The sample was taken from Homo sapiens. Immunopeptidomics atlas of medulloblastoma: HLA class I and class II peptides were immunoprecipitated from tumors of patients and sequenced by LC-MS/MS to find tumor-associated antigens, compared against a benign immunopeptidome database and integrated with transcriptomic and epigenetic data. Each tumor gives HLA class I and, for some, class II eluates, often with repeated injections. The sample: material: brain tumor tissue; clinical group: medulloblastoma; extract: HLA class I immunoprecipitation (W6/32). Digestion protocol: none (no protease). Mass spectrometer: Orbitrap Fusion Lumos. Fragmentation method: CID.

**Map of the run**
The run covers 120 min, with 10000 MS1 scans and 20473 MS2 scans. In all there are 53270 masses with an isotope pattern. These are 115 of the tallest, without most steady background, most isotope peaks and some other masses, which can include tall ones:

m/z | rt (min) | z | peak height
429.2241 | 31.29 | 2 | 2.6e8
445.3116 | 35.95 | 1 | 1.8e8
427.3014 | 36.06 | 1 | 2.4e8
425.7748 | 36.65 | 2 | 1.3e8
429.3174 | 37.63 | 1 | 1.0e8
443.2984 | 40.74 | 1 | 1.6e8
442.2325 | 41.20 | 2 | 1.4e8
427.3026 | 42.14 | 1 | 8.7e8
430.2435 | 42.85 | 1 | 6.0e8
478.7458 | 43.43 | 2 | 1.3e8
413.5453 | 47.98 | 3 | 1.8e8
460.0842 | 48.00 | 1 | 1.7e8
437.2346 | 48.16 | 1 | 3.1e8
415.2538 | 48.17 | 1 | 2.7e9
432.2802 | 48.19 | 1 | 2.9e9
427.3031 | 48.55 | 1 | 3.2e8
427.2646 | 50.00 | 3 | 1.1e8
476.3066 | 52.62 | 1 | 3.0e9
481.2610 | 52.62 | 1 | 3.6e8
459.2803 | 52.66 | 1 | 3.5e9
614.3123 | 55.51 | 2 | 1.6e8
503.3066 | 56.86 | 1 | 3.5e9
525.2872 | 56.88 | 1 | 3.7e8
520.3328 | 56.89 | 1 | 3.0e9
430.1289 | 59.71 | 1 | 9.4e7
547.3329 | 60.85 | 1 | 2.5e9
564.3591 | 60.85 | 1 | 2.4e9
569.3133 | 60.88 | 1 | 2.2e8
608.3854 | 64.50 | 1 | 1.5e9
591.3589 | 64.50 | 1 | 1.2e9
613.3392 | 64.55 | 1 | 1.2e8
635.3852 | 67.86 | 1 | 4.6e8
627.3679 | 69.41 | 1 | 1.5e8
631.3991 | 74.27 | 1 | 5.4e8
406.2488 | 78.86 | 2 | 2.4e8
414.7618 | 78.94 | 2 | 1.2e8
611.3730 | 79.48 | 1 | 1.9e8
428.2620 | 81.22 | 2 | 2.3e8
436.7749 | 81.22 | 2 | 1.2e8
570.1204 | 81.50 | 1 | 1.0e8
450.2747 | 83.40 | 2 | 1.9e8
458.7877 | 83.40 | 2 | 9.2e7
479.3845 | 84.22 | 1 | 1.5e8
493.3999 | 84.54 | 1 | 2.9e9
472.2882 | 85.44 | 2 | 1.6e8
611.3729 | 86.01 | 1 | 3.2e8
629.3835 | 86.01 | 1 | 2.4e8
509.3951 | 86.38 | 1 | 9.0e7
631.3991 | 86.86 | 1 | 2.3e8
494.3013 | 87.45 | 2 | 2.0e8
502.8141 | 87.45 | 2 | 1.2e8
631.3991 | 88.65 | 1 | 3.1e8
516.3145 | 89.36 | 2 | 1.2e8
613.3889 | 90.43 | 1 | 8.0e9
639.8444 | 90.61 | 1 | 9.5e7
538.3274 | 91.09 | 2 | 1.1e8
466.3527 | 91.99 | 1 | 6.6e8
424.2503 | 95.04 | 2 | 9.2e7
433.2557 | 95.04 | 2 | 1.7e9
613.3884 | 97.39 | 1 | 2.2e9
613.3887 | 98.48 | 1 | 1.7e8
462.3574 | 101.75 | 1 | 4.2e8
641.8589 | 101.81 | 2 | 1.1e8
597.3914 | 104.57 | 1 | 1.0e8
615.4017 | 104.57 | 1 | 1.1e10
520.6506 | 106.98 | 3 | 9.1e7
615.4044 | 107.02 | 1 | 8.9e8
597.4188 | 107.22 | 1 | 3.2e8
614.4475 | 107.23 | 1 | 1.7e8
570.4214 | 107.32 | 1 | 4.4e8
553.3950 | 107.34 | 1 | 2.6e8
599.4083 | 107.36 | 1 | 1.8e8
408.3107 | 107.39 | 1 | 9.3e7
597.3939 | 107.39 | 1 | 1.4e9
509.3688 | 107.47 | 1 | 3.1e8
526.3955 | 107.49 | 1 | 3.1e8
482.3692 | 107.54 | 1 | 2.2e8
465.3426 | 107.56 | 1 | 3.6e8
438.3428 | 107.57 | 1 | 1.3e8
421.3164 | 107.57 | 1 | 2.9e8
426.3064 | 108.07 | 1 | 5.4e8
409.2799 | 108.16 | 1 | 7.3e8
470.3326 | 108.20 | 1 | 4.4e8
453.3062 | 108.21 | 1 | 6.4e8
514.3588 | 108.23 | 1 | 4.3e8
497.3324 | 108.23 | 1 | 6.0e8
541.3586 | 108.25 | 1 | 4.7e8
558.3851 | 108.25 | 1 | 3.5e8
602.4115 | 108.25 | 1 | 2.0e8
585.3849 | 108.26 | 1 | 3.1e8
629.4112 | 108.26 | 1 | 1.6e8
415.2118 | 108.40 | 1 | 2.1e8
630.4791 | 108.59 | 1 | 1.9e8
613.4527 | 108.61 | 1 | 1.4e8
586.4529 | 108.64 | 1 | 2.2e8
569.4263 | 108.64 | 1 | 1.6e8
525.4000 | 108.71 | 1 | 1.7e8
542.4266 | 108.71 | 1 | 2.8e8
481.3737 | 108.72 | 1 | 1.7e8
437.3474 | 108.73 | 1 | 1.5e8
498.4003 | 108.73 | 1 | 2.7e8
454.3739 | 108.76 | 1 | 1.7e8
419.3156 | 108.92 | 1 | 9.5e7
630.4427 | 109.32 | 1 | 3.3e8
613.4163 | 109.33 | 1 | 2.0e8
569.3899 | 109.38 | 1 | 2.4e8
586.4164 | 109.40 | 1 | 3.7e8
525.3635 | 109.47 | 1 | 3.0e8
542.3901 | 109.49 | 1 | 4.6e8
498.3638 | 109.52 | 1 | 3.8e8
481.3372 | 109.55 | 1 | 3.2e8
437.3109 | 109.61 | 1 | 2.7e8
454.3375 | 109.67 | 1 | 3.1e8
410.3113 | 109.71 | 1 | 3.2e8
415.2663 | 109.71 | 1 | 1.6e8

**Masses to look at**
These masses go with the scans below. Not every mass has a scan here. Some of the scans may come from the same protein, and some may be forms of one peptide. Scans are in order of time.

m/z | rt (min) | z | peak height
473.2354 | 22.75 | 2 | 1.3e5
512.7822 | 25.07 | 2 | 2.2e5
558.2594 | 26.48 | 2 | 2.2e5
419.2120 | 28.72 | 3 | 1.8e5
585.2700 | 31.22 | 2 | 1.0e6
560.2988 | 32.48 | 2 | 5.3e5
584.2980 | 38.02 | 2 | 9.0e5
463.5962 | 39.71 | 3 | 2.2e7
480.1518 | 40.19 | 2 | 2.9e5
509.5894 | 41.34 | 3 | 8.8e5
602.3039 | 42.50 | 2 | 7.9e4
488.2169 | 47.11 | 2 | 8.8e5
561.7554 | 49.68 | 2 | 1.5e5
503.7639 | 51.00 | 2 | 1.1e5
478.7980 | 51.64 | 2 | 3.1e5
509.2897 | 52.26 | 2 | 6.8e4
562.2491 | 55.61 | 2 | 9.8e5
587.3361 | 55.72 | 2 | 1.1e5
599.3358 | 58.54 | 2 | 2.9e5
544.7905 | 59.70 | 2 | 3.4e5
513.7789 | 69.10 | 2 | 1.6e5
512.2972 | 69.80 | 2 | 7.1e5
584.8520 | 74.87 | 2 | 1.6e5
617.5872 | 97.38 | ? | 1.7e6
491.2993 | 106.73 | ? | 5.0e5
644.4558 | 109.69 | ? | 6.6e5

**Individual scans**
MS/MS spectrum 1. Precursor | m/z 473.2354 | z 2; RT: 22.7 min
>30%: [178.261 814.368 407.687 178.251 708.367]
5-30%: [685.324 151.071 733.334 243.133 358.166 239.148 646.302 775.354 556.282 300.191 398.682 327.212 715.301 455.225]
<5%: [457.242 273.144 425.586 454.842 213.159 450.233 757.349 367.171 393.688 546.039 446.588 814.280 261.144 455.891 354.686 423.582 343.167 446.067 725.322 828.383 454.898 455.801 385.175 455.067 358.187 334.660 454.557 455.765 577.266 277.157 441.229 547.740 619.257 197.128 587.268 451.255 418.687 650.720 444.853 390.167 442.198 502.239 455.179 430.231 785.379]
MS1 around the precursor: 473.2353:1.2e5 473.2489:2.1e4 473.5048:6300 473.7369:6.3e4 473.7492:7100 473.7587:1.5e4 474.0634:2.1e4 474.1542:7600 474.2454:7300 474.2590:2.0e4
Assigned peaks: y2+ +EL (261.144), y5+ +NDE (619.257), y6+ +R (775.354), b3+ +AVR (327.212), b5+ +ND (556.282), b6+ +E (685.324), b6++ (343.167), b7+ +E (814.368), b7++ (407.687), y2-H2O+ (243.133), y6-H2O+ (757.349), b7-H2O++ (398.682)
Match: AVRNDEEL
Match probability: 95%

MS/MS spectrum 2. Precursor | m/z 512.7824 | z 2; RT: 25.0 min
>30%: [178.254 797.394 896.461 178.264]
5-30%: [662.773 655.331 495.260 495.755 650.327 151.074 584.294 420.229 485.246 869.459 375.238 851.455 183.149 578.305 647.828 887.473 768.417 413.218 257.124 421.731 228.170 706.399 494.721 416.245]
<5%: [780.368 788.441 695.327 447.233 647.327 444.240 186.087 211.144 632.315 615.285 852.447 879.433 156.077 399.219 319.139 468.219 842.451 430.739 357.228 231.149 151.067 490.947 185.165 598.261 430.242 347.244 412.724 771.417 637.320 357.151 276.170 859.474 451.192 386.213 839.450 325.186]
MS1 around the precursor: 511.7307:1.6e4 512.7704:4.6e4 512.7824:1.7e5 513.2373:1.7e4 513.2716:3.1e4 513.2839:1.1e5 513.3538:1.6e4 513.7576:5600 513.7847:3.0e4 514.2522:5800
Assigned peaks: y6+ (650.327), y7+ +F (797.394), y8+ +V (896.461), b2+ +KV (228.170), b3+ +F (375.238), b7+ (788.441), b8+ +A (859.474), b8++ (430.242), y7-NH3+ (780.368), y8-NH3+ (879.433), b2-NH3+ (211.144), b3-H2O+ (357.228), b7-NH3+ (771.417), b7-NH3++ (386.213), b8-NH3+ (842.451), b8-NH3++ (421.731), a3+ (347.244), internal NGNA (357.151)
Match: KVFKNGNAF
Match probability: 99%
Likely also present: ANALAHKYH [z=2] - y1+ (156.077), b2+ (186.087), b3+ (257.124), y2+ (319.139), y3+ (447.233), b6+ (578.305), y4+ (584.294), y5+ (655.331), b7+ (706.399), y6+ (768.417), y7+ (839.450), b8+ (869.459)

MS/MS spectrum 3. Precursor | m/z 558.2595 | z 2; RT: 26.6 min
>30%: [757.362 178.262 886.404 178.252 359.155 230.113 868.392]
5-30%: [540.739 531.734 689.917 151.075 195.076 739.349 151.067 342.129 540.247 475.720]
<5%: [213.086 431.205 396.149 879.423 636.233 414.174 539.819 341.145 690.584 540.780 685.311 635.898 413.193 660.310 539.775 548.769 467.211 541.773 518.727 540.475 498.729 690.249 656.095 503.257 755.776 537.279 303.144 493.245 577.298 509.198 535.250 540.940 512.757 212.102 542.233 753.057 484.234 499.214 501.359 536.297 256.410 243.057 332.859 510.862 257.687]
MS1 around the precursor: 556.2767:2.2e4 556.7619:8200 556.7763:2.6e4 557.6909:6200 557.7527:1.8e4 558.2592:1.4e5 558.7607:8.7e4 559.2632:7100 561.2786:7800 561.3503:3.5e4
Assigned peaks: y2+ +HF (303.144), y3+ +Q (431.205), y5+ +TQ (660.310), y6+ +P (757.362), y7+ +E (886.404), b2+ +TQ (230.113), b3+ +E (359.155), b6+ +PTQ (685.311), b8++ +QH (475.720), y3-H2O+ (413.193), y3-NH3+ (414.174), y4-NH3+ (542.233), y6-H2O+ (739.349), y7-H2O+ (868.392), y8-H2O++ (498.729), b2-H2O+ (212.102), b2-NH3+ (213.086), b3-H2O+ (341.145), b3-NH3+ (342.129), b8-NH3++ (467.211)
Match: TQEPTQQHF
Match probability: 99%

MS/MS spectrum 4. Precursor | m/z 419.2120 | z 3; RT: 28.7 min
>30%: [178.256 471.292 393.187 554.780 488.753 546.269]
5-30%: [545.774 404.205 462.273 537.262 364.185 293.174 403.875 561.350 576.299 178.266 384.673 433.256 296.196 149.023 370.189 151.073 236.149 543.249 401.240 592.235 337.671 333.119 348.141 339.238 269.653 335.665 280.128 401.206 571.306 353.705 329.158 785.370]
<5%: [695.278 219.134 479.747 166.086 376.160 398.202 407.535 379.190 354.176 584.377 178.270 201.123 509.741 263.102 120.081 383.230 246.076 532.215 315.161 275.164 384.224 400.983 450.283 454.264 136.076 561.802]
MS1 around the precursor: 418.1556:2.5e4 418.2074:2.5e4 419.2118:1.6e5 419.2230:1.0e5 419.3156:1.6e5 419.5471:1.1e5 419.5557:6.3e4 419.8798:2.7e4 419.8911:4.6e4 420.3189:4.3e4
Assigned peaks: y1+ +F (166.086), y2+ +N (280.128), y4+ +DH (532.215), y5+ +Y (695.278), y5++ (348.141), b3+ +RLY (433.256), b4+ +K (561.350), b7++ +YDH (488.753), b8++ +N (545.774), y2-NH3+ (263.102), b5-H2O++ (353.705), b7-H2O++ (479.747), b8-NH3++ (537.262), immonium F (120.081), immonium Y (136.076)
Match: RLYKYDHNF
Match probability: 99%

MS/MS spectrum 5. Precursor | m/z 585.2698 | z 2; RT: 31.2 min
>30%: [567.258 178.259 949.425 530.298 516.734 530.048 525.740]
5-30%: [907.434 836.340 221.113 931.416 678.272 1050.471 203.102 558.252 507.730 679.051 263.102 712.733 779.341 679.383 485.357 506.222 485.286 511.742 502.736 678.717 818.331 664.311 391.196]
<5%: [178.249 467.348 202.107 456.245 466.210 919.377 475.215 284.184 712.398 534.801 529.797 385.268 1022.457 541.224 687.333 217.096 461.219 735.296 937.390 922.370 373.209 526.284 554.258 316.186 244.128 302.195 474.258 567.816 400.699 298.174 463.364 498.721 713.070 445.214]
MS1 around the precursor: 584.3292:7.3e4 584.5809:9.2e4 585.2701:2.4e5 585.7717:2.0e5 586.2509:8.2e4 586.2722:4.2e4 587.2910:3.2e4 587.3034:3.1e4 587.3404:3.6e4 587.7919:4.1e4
Assigned peaks: y2+ +TT (221.113), y7+ (664.311), y8+ +D (779.341), y9+ +K (907.434), y10+ +D (1022.457), b2+ +FD (263.102), b3+ +K (391.196), b4+ +D (506.222), b6+ +GD (678.272), b7+ +G (735.296), b8+ +T (836.340), b9+ +I (949.425), b9++ (475.215), b10+ +T (1050.471), b10++ (525.740), y2-H2O+ (203.102), y3-H2O+ (316.186), y5-H2O+ (474.258), y9-H2O++ (445.214), b8-H2O+ (818.331), b9-H2O+ (931.416), b9-H2O++ (466.210), b10-H2O++ (516.734), internal DK (244.128), internal GTIT (373.209)
Match: FDKDGDGTITT
Match probability: 99%

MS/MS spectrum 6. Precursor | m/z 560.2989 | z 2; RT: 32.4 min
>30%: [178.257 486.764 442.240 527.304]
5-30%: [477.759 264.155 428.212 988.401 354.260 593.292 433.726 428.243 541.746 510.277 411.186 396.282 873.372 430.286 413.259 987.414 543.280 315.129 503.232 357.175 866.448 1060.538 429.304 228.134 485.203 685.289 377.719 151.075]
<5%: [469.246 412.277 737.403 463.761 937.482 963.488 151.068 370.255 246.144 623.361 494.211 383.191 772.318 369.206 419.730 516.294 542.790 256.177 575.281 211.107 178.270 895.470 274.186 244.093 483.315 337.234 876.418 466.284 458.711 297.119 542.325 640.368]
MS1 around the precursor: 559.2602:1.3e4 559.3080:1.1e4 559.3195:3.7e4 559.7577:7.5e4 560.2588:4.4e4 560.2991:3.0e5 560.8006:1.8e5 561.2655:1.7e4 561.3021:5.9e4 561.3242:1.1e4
Assigned peaks: y5+ (593.292), y8+ +VRD (963.488), b2+ +RV (256.177), b3+ +R (412.277), b4+ +D (527.304), b4++ (264.155), b6++ +IN (377.719), b7++ +E (442.240), b8++ +A (477.759), y5-H2O+ (575.281), b4-NH3+ (510.277), b5-NH3+ (623.361), b6-NH3+ (737.403), b6-NH3++ (369.206), b7-NH3+ (866.448), b7-NH3++ (433.726), b8-NH3+ (937.482), b8-NH3++ (469.246), internal NEA-H2O (297.119), internal NEA (315.129), internal INE (357.175), internal INEA (428.212)
Match: RVRDINEAF
Match probability: 99%

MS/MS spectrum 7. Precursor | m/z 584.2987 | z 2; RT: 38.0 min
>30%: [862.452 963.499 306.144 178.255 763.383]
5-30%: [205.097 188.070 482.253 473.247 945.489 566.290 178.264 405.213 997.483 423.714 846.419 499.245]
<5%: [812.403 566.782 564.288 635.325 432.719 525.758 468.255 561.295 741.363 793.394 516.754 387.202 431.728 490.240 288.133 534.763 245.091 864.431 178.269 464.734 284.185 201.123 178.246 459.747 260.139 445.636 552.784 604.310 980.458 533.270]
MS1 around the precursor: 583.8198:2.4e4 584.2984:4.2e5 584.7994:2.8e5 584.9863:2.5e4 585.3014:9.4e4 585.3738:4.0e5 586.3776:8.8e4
Assigned peaks: y1+ +W (205.097), y2+ +T (306.144), y3+ +V (405.213), y4+ +Q (533.270), y5+ +A (604.310), y6+ +H (741.363), y7+ +A (812.403), y9+ +GQ (997.483), y9++ (499.245), y10++ +A (534.763), b6+ (564.288), b7+ +A (635.325), b8+ +Q (763.383), b9+ +V (862.452), b9++ (431.728), b10+ +T (963.499), b10++ (482.253), y2-H2O+ (288.133), y3-H2O+ (387.202), y9-NH3+ (980.458), y9-H2O++ (490.240), y10-H2O++ (525.758), b10-H2O+ (945.489), b10-H2O++ (473.247), internal VT (201.123)
Match: VAGQAHAQVTW
Match probability: 99%

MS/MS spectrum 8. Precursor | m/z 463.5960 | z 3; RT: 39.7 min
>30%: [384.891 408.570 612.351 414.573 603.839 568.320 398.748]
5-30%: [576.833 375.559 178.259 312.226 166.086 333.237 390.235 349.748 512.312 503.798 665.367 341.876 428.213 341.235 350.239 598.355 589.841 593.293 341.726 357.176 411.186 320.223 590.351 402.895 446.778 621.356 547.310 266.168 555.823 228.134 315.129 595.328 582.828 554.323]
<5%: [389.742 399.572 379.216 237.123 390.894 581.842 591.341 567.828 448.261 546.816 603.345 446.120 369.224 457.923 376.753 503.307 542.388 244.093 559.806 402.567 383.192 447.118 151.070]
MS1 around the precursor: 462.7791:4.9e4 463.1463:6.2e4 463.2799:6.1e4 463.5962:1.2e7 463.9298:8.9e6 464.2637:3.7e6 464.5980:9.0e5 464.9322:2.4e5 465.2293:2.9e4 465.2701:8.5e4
Compared with scan 6, the neutral mass is about 269.18 Da heavier. The peaks in common include that scan's y5+. Shifted by that mass, divided by the ion's charge: that scan's b4++ to 398.748 (b6++ here), b6++ to 512.312 (b8++ here), b7++ to 576.833 (b9++ here), b8++ to 612.351 (b10++ here).
Assigned peaks: y1+ +F (166.086), y2+ +A (237.123), y5+ +INE (593.293), b5++ (341.235), b6++ +D (398.748), b8++ +IN (512.312), b9++ +E (576.833), b10++ +A (612.351), b6-H2O++ (389.742), b6-NH3++ (390.235), b7-NH3++ (446.778), b8-H2O++ (503.307), b8-NH3++ (503.798), b9-H2O++ (567.828), b9-NH3++ (568.320), b10-H2O++ (603.345), b10-NH3++ (603.839), parent-NH3+++ (457.923), internal NEA (315.129), internal INE (357.176), internal INEA (428.213)
Match: RLRVRDINEAF
Match probability: 99%

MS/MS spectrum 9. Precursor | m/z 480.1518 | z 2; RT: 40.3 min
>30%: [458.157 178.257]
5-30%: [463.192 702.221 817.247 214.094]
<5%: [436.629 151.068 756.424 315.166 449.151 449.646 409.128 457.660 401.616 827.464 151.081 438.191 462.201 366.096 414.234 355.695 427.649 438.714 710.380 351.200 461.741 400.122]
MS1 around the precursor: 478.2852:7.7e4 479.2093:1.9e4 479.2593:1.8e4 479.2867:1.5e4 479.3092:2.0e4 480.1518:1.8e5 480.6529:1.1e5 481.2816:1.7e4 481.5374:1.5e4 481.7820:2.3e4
Assigned peaks: nothing assigned
Match: not identified

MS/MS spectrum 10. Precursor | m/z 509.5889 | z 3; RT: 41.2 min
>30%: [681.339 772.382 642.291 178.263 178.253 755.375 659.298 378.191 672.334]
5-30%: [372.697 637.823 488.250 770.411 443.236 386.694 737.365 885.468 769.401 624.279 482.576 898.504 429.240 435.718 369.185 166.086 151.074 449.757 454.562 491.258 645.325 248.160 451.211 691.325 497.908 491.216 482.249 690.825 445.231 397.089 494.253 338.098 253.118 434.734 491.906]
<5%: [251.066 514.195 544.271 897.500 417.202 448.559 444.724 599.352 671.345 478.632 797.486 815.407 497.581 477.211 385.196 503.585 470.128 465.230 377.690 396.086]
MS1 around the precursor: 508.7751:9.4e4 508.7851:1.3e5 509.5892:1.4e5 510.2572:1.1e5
Assigned peaks: y1+ +F (166.086), y2+ +S (253.118), y4+ +NM[+15.9949] (514.195), y5+ +K (642.291), y6+ +I (755.375), y6++ (378.191), y7++ +I (434.734), b5+ (544.271), b6+ +D (659.298), b7+ +I (772.382), b7++ (386.694), b8+ +I (885.468), b8++ (443.236), b11++ +KNM[+15.9949] (637.823), b12++ +S (681.339), y5-H2O+ (624.279), y6-H2O+ (737.365), y6-H2O++ (369.185), y12-H2O++ (690.825), b7-H2O++ (377.690), b12-H2O++ (672.334), parent-H2O+++ (503.585), internal KNM[+15.9949]S (477.211), y12-H2O++ isotope (691.325)
Match: KQATDDIIKNM[+15.9949]SF
Match probability: 98%

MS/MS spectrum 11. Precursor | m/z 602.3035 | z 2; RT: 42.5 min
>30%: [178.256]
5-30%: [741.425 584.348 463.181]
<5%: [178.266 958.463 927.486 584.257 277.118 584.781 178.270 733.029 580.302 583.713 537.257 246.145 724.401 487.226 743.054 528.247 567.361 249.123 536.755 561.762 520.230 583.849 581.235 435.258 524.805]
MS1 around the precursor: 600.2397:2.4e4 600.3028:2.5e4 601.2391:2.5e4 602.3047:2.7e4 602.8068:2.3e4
Assigned peaks: y2+ +NL (246.145), y7+ (741.425), y9+ +GE (927.486), b2+ +FE (277.118), b4+ +GE (463.181), b9+ (958.463), b10++ +N (536.755), y7-NH3+ (724.401), b10-NH3++ (528.247), a2+ (249.123), b10++ isotope (537.257)
Match: FEGEPGNKVNL
Match probability: 90%

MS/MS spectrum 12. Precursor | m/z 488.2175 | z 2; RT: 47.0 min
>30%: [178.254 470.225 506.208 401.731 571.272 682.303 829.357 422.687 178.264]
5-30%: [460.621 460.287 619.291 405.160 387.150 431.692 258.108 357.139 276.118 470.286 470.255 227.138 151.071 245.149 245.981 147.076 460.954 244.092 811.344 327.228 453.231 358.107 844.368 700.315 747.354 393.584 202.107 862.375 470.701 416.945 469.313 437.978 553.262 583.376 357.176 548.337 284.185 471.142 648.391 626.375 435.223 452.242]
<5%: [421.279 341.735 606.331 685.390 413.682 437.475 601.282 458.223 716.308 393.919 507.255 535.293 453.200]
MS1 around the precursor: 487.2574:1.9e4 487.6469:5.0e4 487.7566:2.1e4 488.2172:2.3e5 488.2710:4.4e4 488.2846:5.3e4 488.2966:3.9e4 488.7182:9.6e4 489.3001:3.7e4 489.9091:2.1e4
Assigned peaks: y1+ +Q (147.076), y2+ +E (276.118), y3+ +E (405.160), y4+ +T (506.208), y5+ +L (619.291), y6+ +Q (747.354), y7+ +D (862.375), b3+ +[+42.0106]-ADQ (357.139), b4+ +L (470.225), b5+ +T (571.272), b6+ +E (700.315), b7+ +E (829.357), y2-H2O+ (258.108), y3-H2O+ (387.150), y5-H2O+ (601.282), y7-H2O+ (844.368), b4-NH3+ (453.200), b5-H2O+ (553.262), b6-H2O+ (682.303), b7-H2O+ (811.344), internal DQ (244.092), internal DQL (357.176), internal DQLT (458.223)
Match: [+42.0106]-ADQLTEEQ
Match probability: 99%

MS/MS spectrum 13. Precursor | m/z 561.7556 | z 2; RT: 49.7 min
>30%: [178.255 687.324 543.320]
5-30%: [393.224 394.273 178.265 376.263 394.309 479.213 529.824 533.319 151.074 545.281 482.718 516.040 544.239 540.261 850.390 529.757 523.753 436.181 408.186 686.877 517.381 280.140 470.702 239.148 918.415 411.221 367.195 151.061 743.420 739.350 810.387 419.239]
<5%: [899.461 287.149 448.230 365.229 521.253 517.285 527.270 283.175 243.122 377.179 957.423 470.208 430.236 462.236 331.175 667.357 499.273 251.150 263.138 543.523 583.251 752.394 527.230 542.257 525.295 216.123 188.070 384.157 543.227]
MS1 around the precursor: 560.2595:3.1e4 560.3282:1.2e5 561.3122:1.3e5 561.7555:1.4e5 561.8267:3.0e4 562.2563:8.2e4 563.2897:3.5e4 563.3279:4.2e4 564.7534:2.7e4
Assigned peaks: y3+ +AM[+15.9949]F (384.157), y4+ +R (540.261), y5+ +F (687.324), y6+ +Y (850.390), y7++ +N (482.718), b4+ (436.181), b5+ +F (583.251), b6+ +R (739.350), b7+ +A (810.387), b8+ +M[+15.9949] (957.423), b8++ (479.213), b8-H2O++ (470.208), b8-NH3++ (470.702), a4+ (408.186), parent-CH4SO++ (529.757)
Match: ASNYFRAM[+15.9949]F
Match probability: 99%

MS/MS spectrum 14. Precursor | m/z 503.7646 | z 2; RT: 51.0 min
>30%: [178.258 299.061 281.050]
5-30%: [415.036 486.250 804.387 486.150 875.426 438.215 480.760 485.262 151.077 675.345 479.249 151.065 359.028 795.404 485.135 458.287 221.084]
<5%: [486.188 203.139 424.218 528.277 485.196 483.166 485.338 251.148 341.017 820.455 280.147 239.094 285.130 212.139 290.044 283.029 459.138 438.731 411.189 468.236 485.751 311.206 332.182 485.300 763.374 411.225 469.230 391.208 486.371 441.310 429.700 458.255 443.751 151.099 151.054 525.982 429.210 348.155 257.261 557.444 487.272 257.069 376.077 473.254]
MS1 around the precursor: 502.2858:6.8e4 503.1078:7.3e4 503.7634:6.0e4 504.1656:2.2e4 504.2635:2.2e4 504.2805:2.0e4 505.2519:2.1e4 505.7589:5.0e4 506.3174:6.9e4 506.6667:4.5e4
Assigned peaks: y2+ +AL (203.139), y3+ +E (332.182), y4+ +F (479.249), y7+ +KNV (820.455), b4+ (429.210), b5+ +V (528.277), b6+ +F (675.345), b7+ +E (804.387), b8+ +A (875.426), b8++ (438.215), b8-NH3++ (429.700)
Match: GEKNVFEAL
Match probability: 90%

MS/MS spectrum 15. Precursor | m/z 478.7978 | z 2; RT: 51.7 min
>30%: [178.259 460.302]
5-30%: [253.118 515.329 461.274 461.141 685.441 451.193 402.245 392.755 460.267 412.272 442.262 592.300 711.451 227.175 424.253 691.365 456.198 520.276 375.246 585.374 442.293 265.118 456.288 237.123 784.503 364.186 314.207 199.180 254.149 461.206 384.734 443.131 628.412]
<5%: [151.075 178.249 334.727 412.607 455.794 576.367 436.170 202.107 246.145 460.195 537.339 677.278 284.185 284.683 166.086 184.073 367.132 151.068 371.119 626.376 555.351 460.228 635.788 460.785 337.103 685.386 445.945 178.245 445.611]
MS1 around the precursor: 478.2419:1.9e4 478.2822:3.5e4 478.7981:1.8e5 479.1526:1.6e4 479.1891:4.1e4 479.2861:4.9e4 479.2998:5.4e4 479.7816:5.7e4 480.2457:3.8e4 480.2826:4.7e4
Assigned peaks: y2+ +NL (246.145), y3+ +R (402.245), y4+ +I (515.329), y5+ +L (628.412), y6+ +G (685.441), y7+ +V (784.503), y7++ (392.755), b5+ (442.262), b6+ +I (555.351), b7+ +R (711.451), b3-H2O+ (254.149), b5-H2O+ (424.253), b6-H2O+ (537.339)
Match: ATVGLIRNL
Match probability: 99%

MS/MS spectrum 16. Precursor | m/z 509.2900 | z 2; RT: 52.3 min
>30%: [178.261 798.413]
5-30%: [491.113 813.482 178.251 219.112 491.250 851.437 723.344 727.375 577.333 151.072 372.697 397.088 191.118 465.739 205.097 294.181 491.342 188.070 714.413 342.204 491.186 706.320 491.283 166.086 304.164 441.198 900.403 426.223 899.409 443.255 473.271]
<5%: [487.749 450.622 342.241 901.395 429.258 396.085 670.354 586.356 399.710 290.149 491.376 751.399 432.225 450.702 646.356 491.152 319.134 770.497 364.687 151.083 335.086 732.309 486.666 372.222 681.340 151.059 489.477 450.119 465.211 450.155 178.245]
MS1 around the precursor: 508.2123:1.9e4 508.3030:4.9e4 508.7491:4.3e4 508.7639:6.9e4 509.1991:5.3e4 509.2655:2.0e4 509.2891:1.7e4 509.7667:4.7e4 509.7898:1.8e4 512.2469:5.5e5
Assigned peaks: y1+ +W (205.097), y2+ +V (304.164), y3+ +Q (432.225), y5+ +TI (646.356), b4+ (372.222), b5+ +T (473.271), b6+ +I (586.356), b7+ +Q (714.413), b8+ +V (813.482)
Match: KSGVTIQVW
Match probability: 90%
Likely also present: FAAGYNVKF [z=2] - y1+ (166.086), b2+ (219.112), b3+ (290.149), y2+ (294.181), y5+ (670.354), b7+ (723.344), y6+ (727.375), y7+ (798.413), b8+ (851.437)

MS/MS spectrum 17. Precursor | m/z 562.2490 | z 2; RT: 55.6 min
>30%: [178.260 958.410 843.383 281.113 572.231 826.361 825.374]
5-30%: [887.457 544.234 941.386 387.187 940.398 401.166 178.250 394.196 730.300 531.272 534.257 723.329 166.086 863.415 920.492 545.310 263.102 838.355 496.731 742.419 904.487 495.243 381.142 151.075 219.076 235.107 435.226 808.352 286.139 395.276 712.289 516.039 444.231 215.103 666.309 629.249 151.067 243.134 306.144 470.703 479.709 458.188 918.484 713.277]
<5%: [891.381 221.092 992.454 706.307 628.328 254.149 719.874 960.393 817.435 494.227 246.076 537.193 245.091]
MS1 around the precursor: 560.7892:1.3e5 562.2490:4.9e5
Assigned peaks: y1+ +F (166.086), y2+ +D (281.113), y3+ +I (394.196), y4+ +T (495.243), y6+ +NG (666.309), y7+ +G (723.329), y8+ +D (838.355), b2+ +VD (215.103), b3+ +A (286.139), b4+ +D (401.166), b5+ +G (458.188), b6+ +N (572.231), b7+ +G (629.249), b8+ +T (730.300), b9+ +I (843.383), b10+ +D (958.410), y2-H2O+ (263.102), y5-H2O+ (534.257), y7-NH3+ (706.307), y9-H2O+ (891.381), b8-H2O+ (712.289), b8-NH3+ (713.277), b9-H2O+ (825.374), b9-NH3+ (826.361), b10-H2O+ (940.398), b10-NH3+ (941.386), a6+ (544.234), internal GTID (387.187)
Match: VDADGNGTIDF
Match probability: 99%

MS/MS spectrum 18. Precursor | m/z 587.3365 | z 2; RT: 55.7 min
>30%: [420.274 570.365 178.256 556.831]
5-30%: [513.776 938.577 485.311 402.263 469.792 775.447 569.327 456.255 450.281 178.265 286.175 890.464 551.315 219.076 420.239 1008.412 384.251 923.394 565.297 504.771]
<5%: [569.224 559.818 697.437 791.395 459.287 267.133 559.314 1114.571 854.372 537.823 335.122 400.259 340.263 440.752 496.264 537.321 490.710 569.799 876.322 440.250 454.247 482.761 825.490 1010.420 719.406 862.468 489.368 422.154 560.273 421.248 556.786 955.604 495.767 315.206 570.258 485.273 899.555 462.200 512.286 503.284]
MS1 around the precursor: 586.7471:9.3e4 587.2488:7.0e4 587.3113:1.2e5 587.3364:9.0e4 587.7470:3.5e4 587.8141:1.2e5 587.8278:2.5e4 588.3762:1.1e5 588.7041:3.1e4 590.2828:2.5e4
Assigned peaks: nothing assigned
Match: unknown

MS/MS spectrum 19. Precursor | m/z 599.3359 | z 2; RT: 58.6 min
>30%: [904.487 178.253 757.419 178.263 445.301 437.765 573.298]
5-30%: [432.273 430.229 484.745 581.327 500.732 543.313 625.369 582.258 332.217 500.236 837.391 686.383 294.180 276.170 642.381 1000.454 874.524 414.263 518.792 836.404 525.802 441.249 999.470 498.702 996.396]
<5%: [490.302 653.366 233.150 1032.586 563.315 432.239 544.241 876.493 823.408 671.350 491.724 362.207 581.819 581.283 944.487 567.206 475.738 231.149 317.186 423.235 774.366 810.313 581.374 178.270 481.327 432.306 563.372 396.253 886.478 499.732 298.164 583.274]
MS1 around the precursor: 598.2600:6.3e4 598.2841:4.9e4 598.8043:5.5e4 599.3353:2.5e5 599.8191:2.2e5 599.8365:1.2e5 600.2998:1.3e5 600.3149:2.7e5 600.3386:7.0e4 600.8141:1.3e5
Assigned peaks: y2+ +KF (294.180), y3+ +F (441.249), y5+ +IA (625.369), b5+ (573.298), b6+ +I (686.383), b7+ +A (757.419), b8+ +F (904.487), b9+ +K (1032.586), y2-H2O+ (276.170), b8-H2O+ (886.478), a8+ (876.493)
Match: RTLSDIAFKF
Match probability: 99%

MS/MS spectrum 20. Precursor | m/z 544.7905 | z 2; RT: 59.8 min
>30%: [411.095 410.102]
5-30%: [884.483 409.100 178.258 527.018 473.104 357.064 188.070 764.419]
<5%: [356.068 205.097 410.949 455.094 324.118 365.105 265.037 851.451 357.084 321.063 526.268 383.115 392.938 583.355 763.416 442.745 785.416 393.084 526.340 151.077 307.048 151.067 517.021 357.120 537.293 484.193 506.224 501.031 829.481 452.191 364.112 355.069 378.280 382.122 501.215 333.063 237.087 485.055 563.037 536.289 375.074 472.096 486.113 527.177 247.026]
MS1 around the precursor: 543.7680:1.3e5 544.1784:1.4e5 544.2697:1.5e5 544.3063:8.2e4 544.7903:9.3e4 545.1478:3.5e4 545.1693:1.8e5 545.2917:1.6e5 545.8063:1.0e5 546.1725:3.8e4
Assigned peaks: y1+ +W (205.097), y4+ +SDV (506.224), b5+ (583.355), b7+ +SD (785.416), b8+ +V (884.483), b8++ (442.745)
Match: RLAEISDVW
Match probability: 90%

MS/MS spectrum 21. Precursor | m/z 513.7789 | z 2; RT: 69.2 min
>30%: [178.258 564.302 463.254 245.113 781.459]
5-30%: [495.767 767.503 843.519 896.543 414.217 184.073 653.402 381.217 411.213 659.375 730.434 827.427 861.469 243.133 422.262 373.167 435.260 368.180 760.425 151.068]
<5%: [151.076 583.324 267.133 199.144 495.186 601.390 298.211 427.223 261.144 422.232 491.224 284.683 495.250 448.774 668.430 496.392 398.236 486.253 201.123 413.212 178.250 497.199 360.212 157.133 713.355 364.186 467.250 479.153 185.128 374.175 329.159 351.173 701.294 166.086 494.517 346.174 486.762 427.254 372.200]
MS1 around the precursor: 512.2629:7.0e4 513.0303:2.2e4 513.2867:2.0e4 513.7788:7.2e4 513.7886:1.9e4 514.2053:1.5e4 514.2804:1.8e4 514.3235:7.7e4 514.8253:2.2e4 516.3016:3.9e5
Assigned peaks: y1+ +F (166.086), y2+ +T (267.133), y3+ +T (368.180), y4+ +V (467.250), y5+ +P (564.302), b2+ +VT (201.123), b3+ +Y (364.186), b4+ +V (463.254), b6+ +PV (659.375), b7+ +T (760.425), b8+ +T (861.469), b3-H2O+ (346.174), a4+ (435.260)
Match: VTYVPVTTF
Match probability: 99%
Likely also present: ALIEKLVEL [z=2] - b2+ (185.128), y2+ (261.144), b3+ (298.211), y3+ (360.212), b4+ (427.254), y5+ (601.390), b6+ (668.430), y6+ (730.434), b7+ (767.503), y7+ (843.519), b8+ (896.543)

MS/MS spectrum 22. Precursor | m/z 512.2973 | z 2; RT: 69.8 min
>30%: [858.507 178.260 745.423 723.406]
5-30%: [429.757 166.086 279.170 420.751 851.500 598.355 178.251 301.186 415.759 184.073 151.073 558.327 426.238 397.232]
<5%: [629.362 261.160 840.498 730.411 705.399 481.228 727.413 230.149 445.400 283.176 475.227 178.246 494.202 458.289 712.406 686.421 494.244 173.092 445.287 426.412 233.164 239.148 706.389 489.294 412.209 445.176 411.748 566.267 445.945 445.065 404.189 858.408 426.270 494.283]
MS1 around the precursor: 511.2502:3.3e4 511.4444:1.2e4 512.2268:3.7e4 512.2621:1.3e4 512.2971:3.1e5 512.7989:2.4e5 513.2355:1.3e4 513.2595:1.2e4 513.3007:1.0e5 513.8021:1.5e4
Assigned peaks: y1+ +F (166.086), y2+ +L (279.170), y3+ +F (426.238), y6+ +PSL (723.406), y7+ +K (851.500), b2+ +AT (173.092), b3+ +K (301.186), b6+ +PSL (598.355), b7+ +F (745.423), b8+ +L (858.507), b8++ (429.757), y2-H2O+ (261.160), y6-H2O+ (705.399), b3-H2O+ (283.176), b7-H2O+ (727.413), b8-H2O+ (840.498), b8-H2O++ (420.751), internal TK (230.149), internal KPSL (426.270), internal PSLFL (558.327)
Match: ATKPSLFLF
Match probability: 99%

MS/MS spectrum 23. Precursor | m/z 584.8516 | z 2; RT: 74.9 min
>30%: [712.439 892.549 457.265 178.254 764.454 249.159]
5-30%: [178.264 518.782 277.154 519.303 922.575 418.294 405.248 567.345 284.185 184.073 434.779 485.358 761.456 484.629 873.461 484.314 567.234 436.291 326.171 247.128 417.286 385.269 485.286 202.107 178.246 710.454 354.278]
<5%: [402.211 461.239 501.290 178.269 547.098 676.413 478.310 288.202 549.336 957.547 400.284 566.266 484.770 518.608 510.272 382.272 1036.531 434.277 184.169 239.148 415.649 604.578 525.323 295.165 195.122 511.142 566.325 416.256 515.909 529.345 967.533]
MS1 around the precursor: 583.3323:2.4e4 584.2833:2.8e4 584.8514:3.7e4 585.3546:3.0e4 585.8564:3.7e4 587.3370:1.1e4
Assigned peaks: y2+ +DL (247.128), y4+ +PL (457.265), y7+ +PPI (764.454), y8+ +K (892.549), b2+ +YL (277.154), b3+ +K (405.248), b6+ +PPI (712.439), b8+ +PL (922.575), b9++ +D (519.303), a2+ (249.159), internal PLD (326.171), internal LKPP (436.291)
Match: YLKPPIPLDL
Match probability: 99%

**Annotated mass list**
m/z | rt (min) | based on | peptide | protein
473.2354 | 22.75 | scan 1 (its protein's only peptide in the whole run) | AVRNDEEL | H2AC21 (rests on one peptide)
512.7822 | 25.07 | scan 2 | KVFKNGNAF | POGZ
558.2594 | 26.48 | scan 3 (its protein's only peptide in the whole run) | TQEPTQQHF | PRTN3 (rests on one peptide)
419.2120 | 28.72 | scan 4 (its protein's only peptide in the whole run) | RLYKYDHNF | CTSC (rests on one peptide)
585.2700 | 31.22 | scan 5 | FDKDGDGTITT | CALM1
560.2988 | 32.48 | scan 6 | RVRDINEAF | TCF4 (or a close relative)
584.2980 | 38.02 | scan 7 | VAGQAHAQVTW | HSPG2
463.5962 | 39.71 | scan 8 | RLRVRDINEAF | TCF4 (or a close relative)
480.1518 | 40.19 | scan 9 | not assigned | -
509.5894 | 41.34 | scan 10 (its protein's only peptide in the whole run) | KQATDDIIKNM[+15.9949]SF | IFT74 (rests on one peptide)
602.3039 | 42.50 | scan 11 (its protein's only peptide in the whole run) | FEGEPGNKVNL | PRDX5 (rests on one peptide)
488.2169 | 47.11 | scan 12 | [+42.0106]-ADQLTEEQ | CALM1 (or a close relative)
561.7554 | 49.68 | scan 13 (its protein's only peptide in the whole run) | ASNYFRAM[+15.9949]F | KLHL6 (rests on one peptide)
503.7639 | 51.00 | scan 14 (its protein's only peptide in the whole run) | GEKNVFEAL | CYP51A1 (rests on one peptide)
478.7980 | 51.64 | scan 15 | ATVGLIRNL | CTNNB1
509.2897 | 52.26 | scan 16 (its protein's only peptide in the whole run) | KSGVTIQVW | SYNPO2 (rests on one peptide)
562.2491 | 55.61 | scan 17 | VDADGNGTIDF | CALM1
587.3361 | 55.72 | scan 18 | not assigned | -
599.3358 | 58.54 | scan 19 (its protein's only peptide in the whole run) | RTLSDIAFKF | MCF2L (rests on one peptide)
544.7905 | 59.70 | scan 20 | RLAEISDVW | SPTBN1
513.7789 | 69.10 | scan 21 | VTYVPVTTF | RPL31
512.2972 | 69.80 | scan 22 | ATKPSLFLF | CPM
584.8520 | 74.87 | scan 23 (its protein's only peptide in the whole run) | YLKPPIPLDL | PRELP (rests on one peptide)
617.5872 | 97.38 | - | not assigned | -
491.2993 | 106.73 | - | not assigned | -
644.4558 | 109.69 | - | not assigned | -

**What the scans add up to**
- Scans 5, 12 and 17: 3 peptides of Calmodulin-1 (CALM1, P0DP23). These scans cover residues 2-9, 20-30 and 56-66 of its 149 residues. 1 of the peptides could also come from a close relative.
- Scans 6 and 8: 2 peptides of Transcription factor 4 (TCF4, P15884). These scans cover residues 574-584 of its 667 residues. Each could also come from a close relative.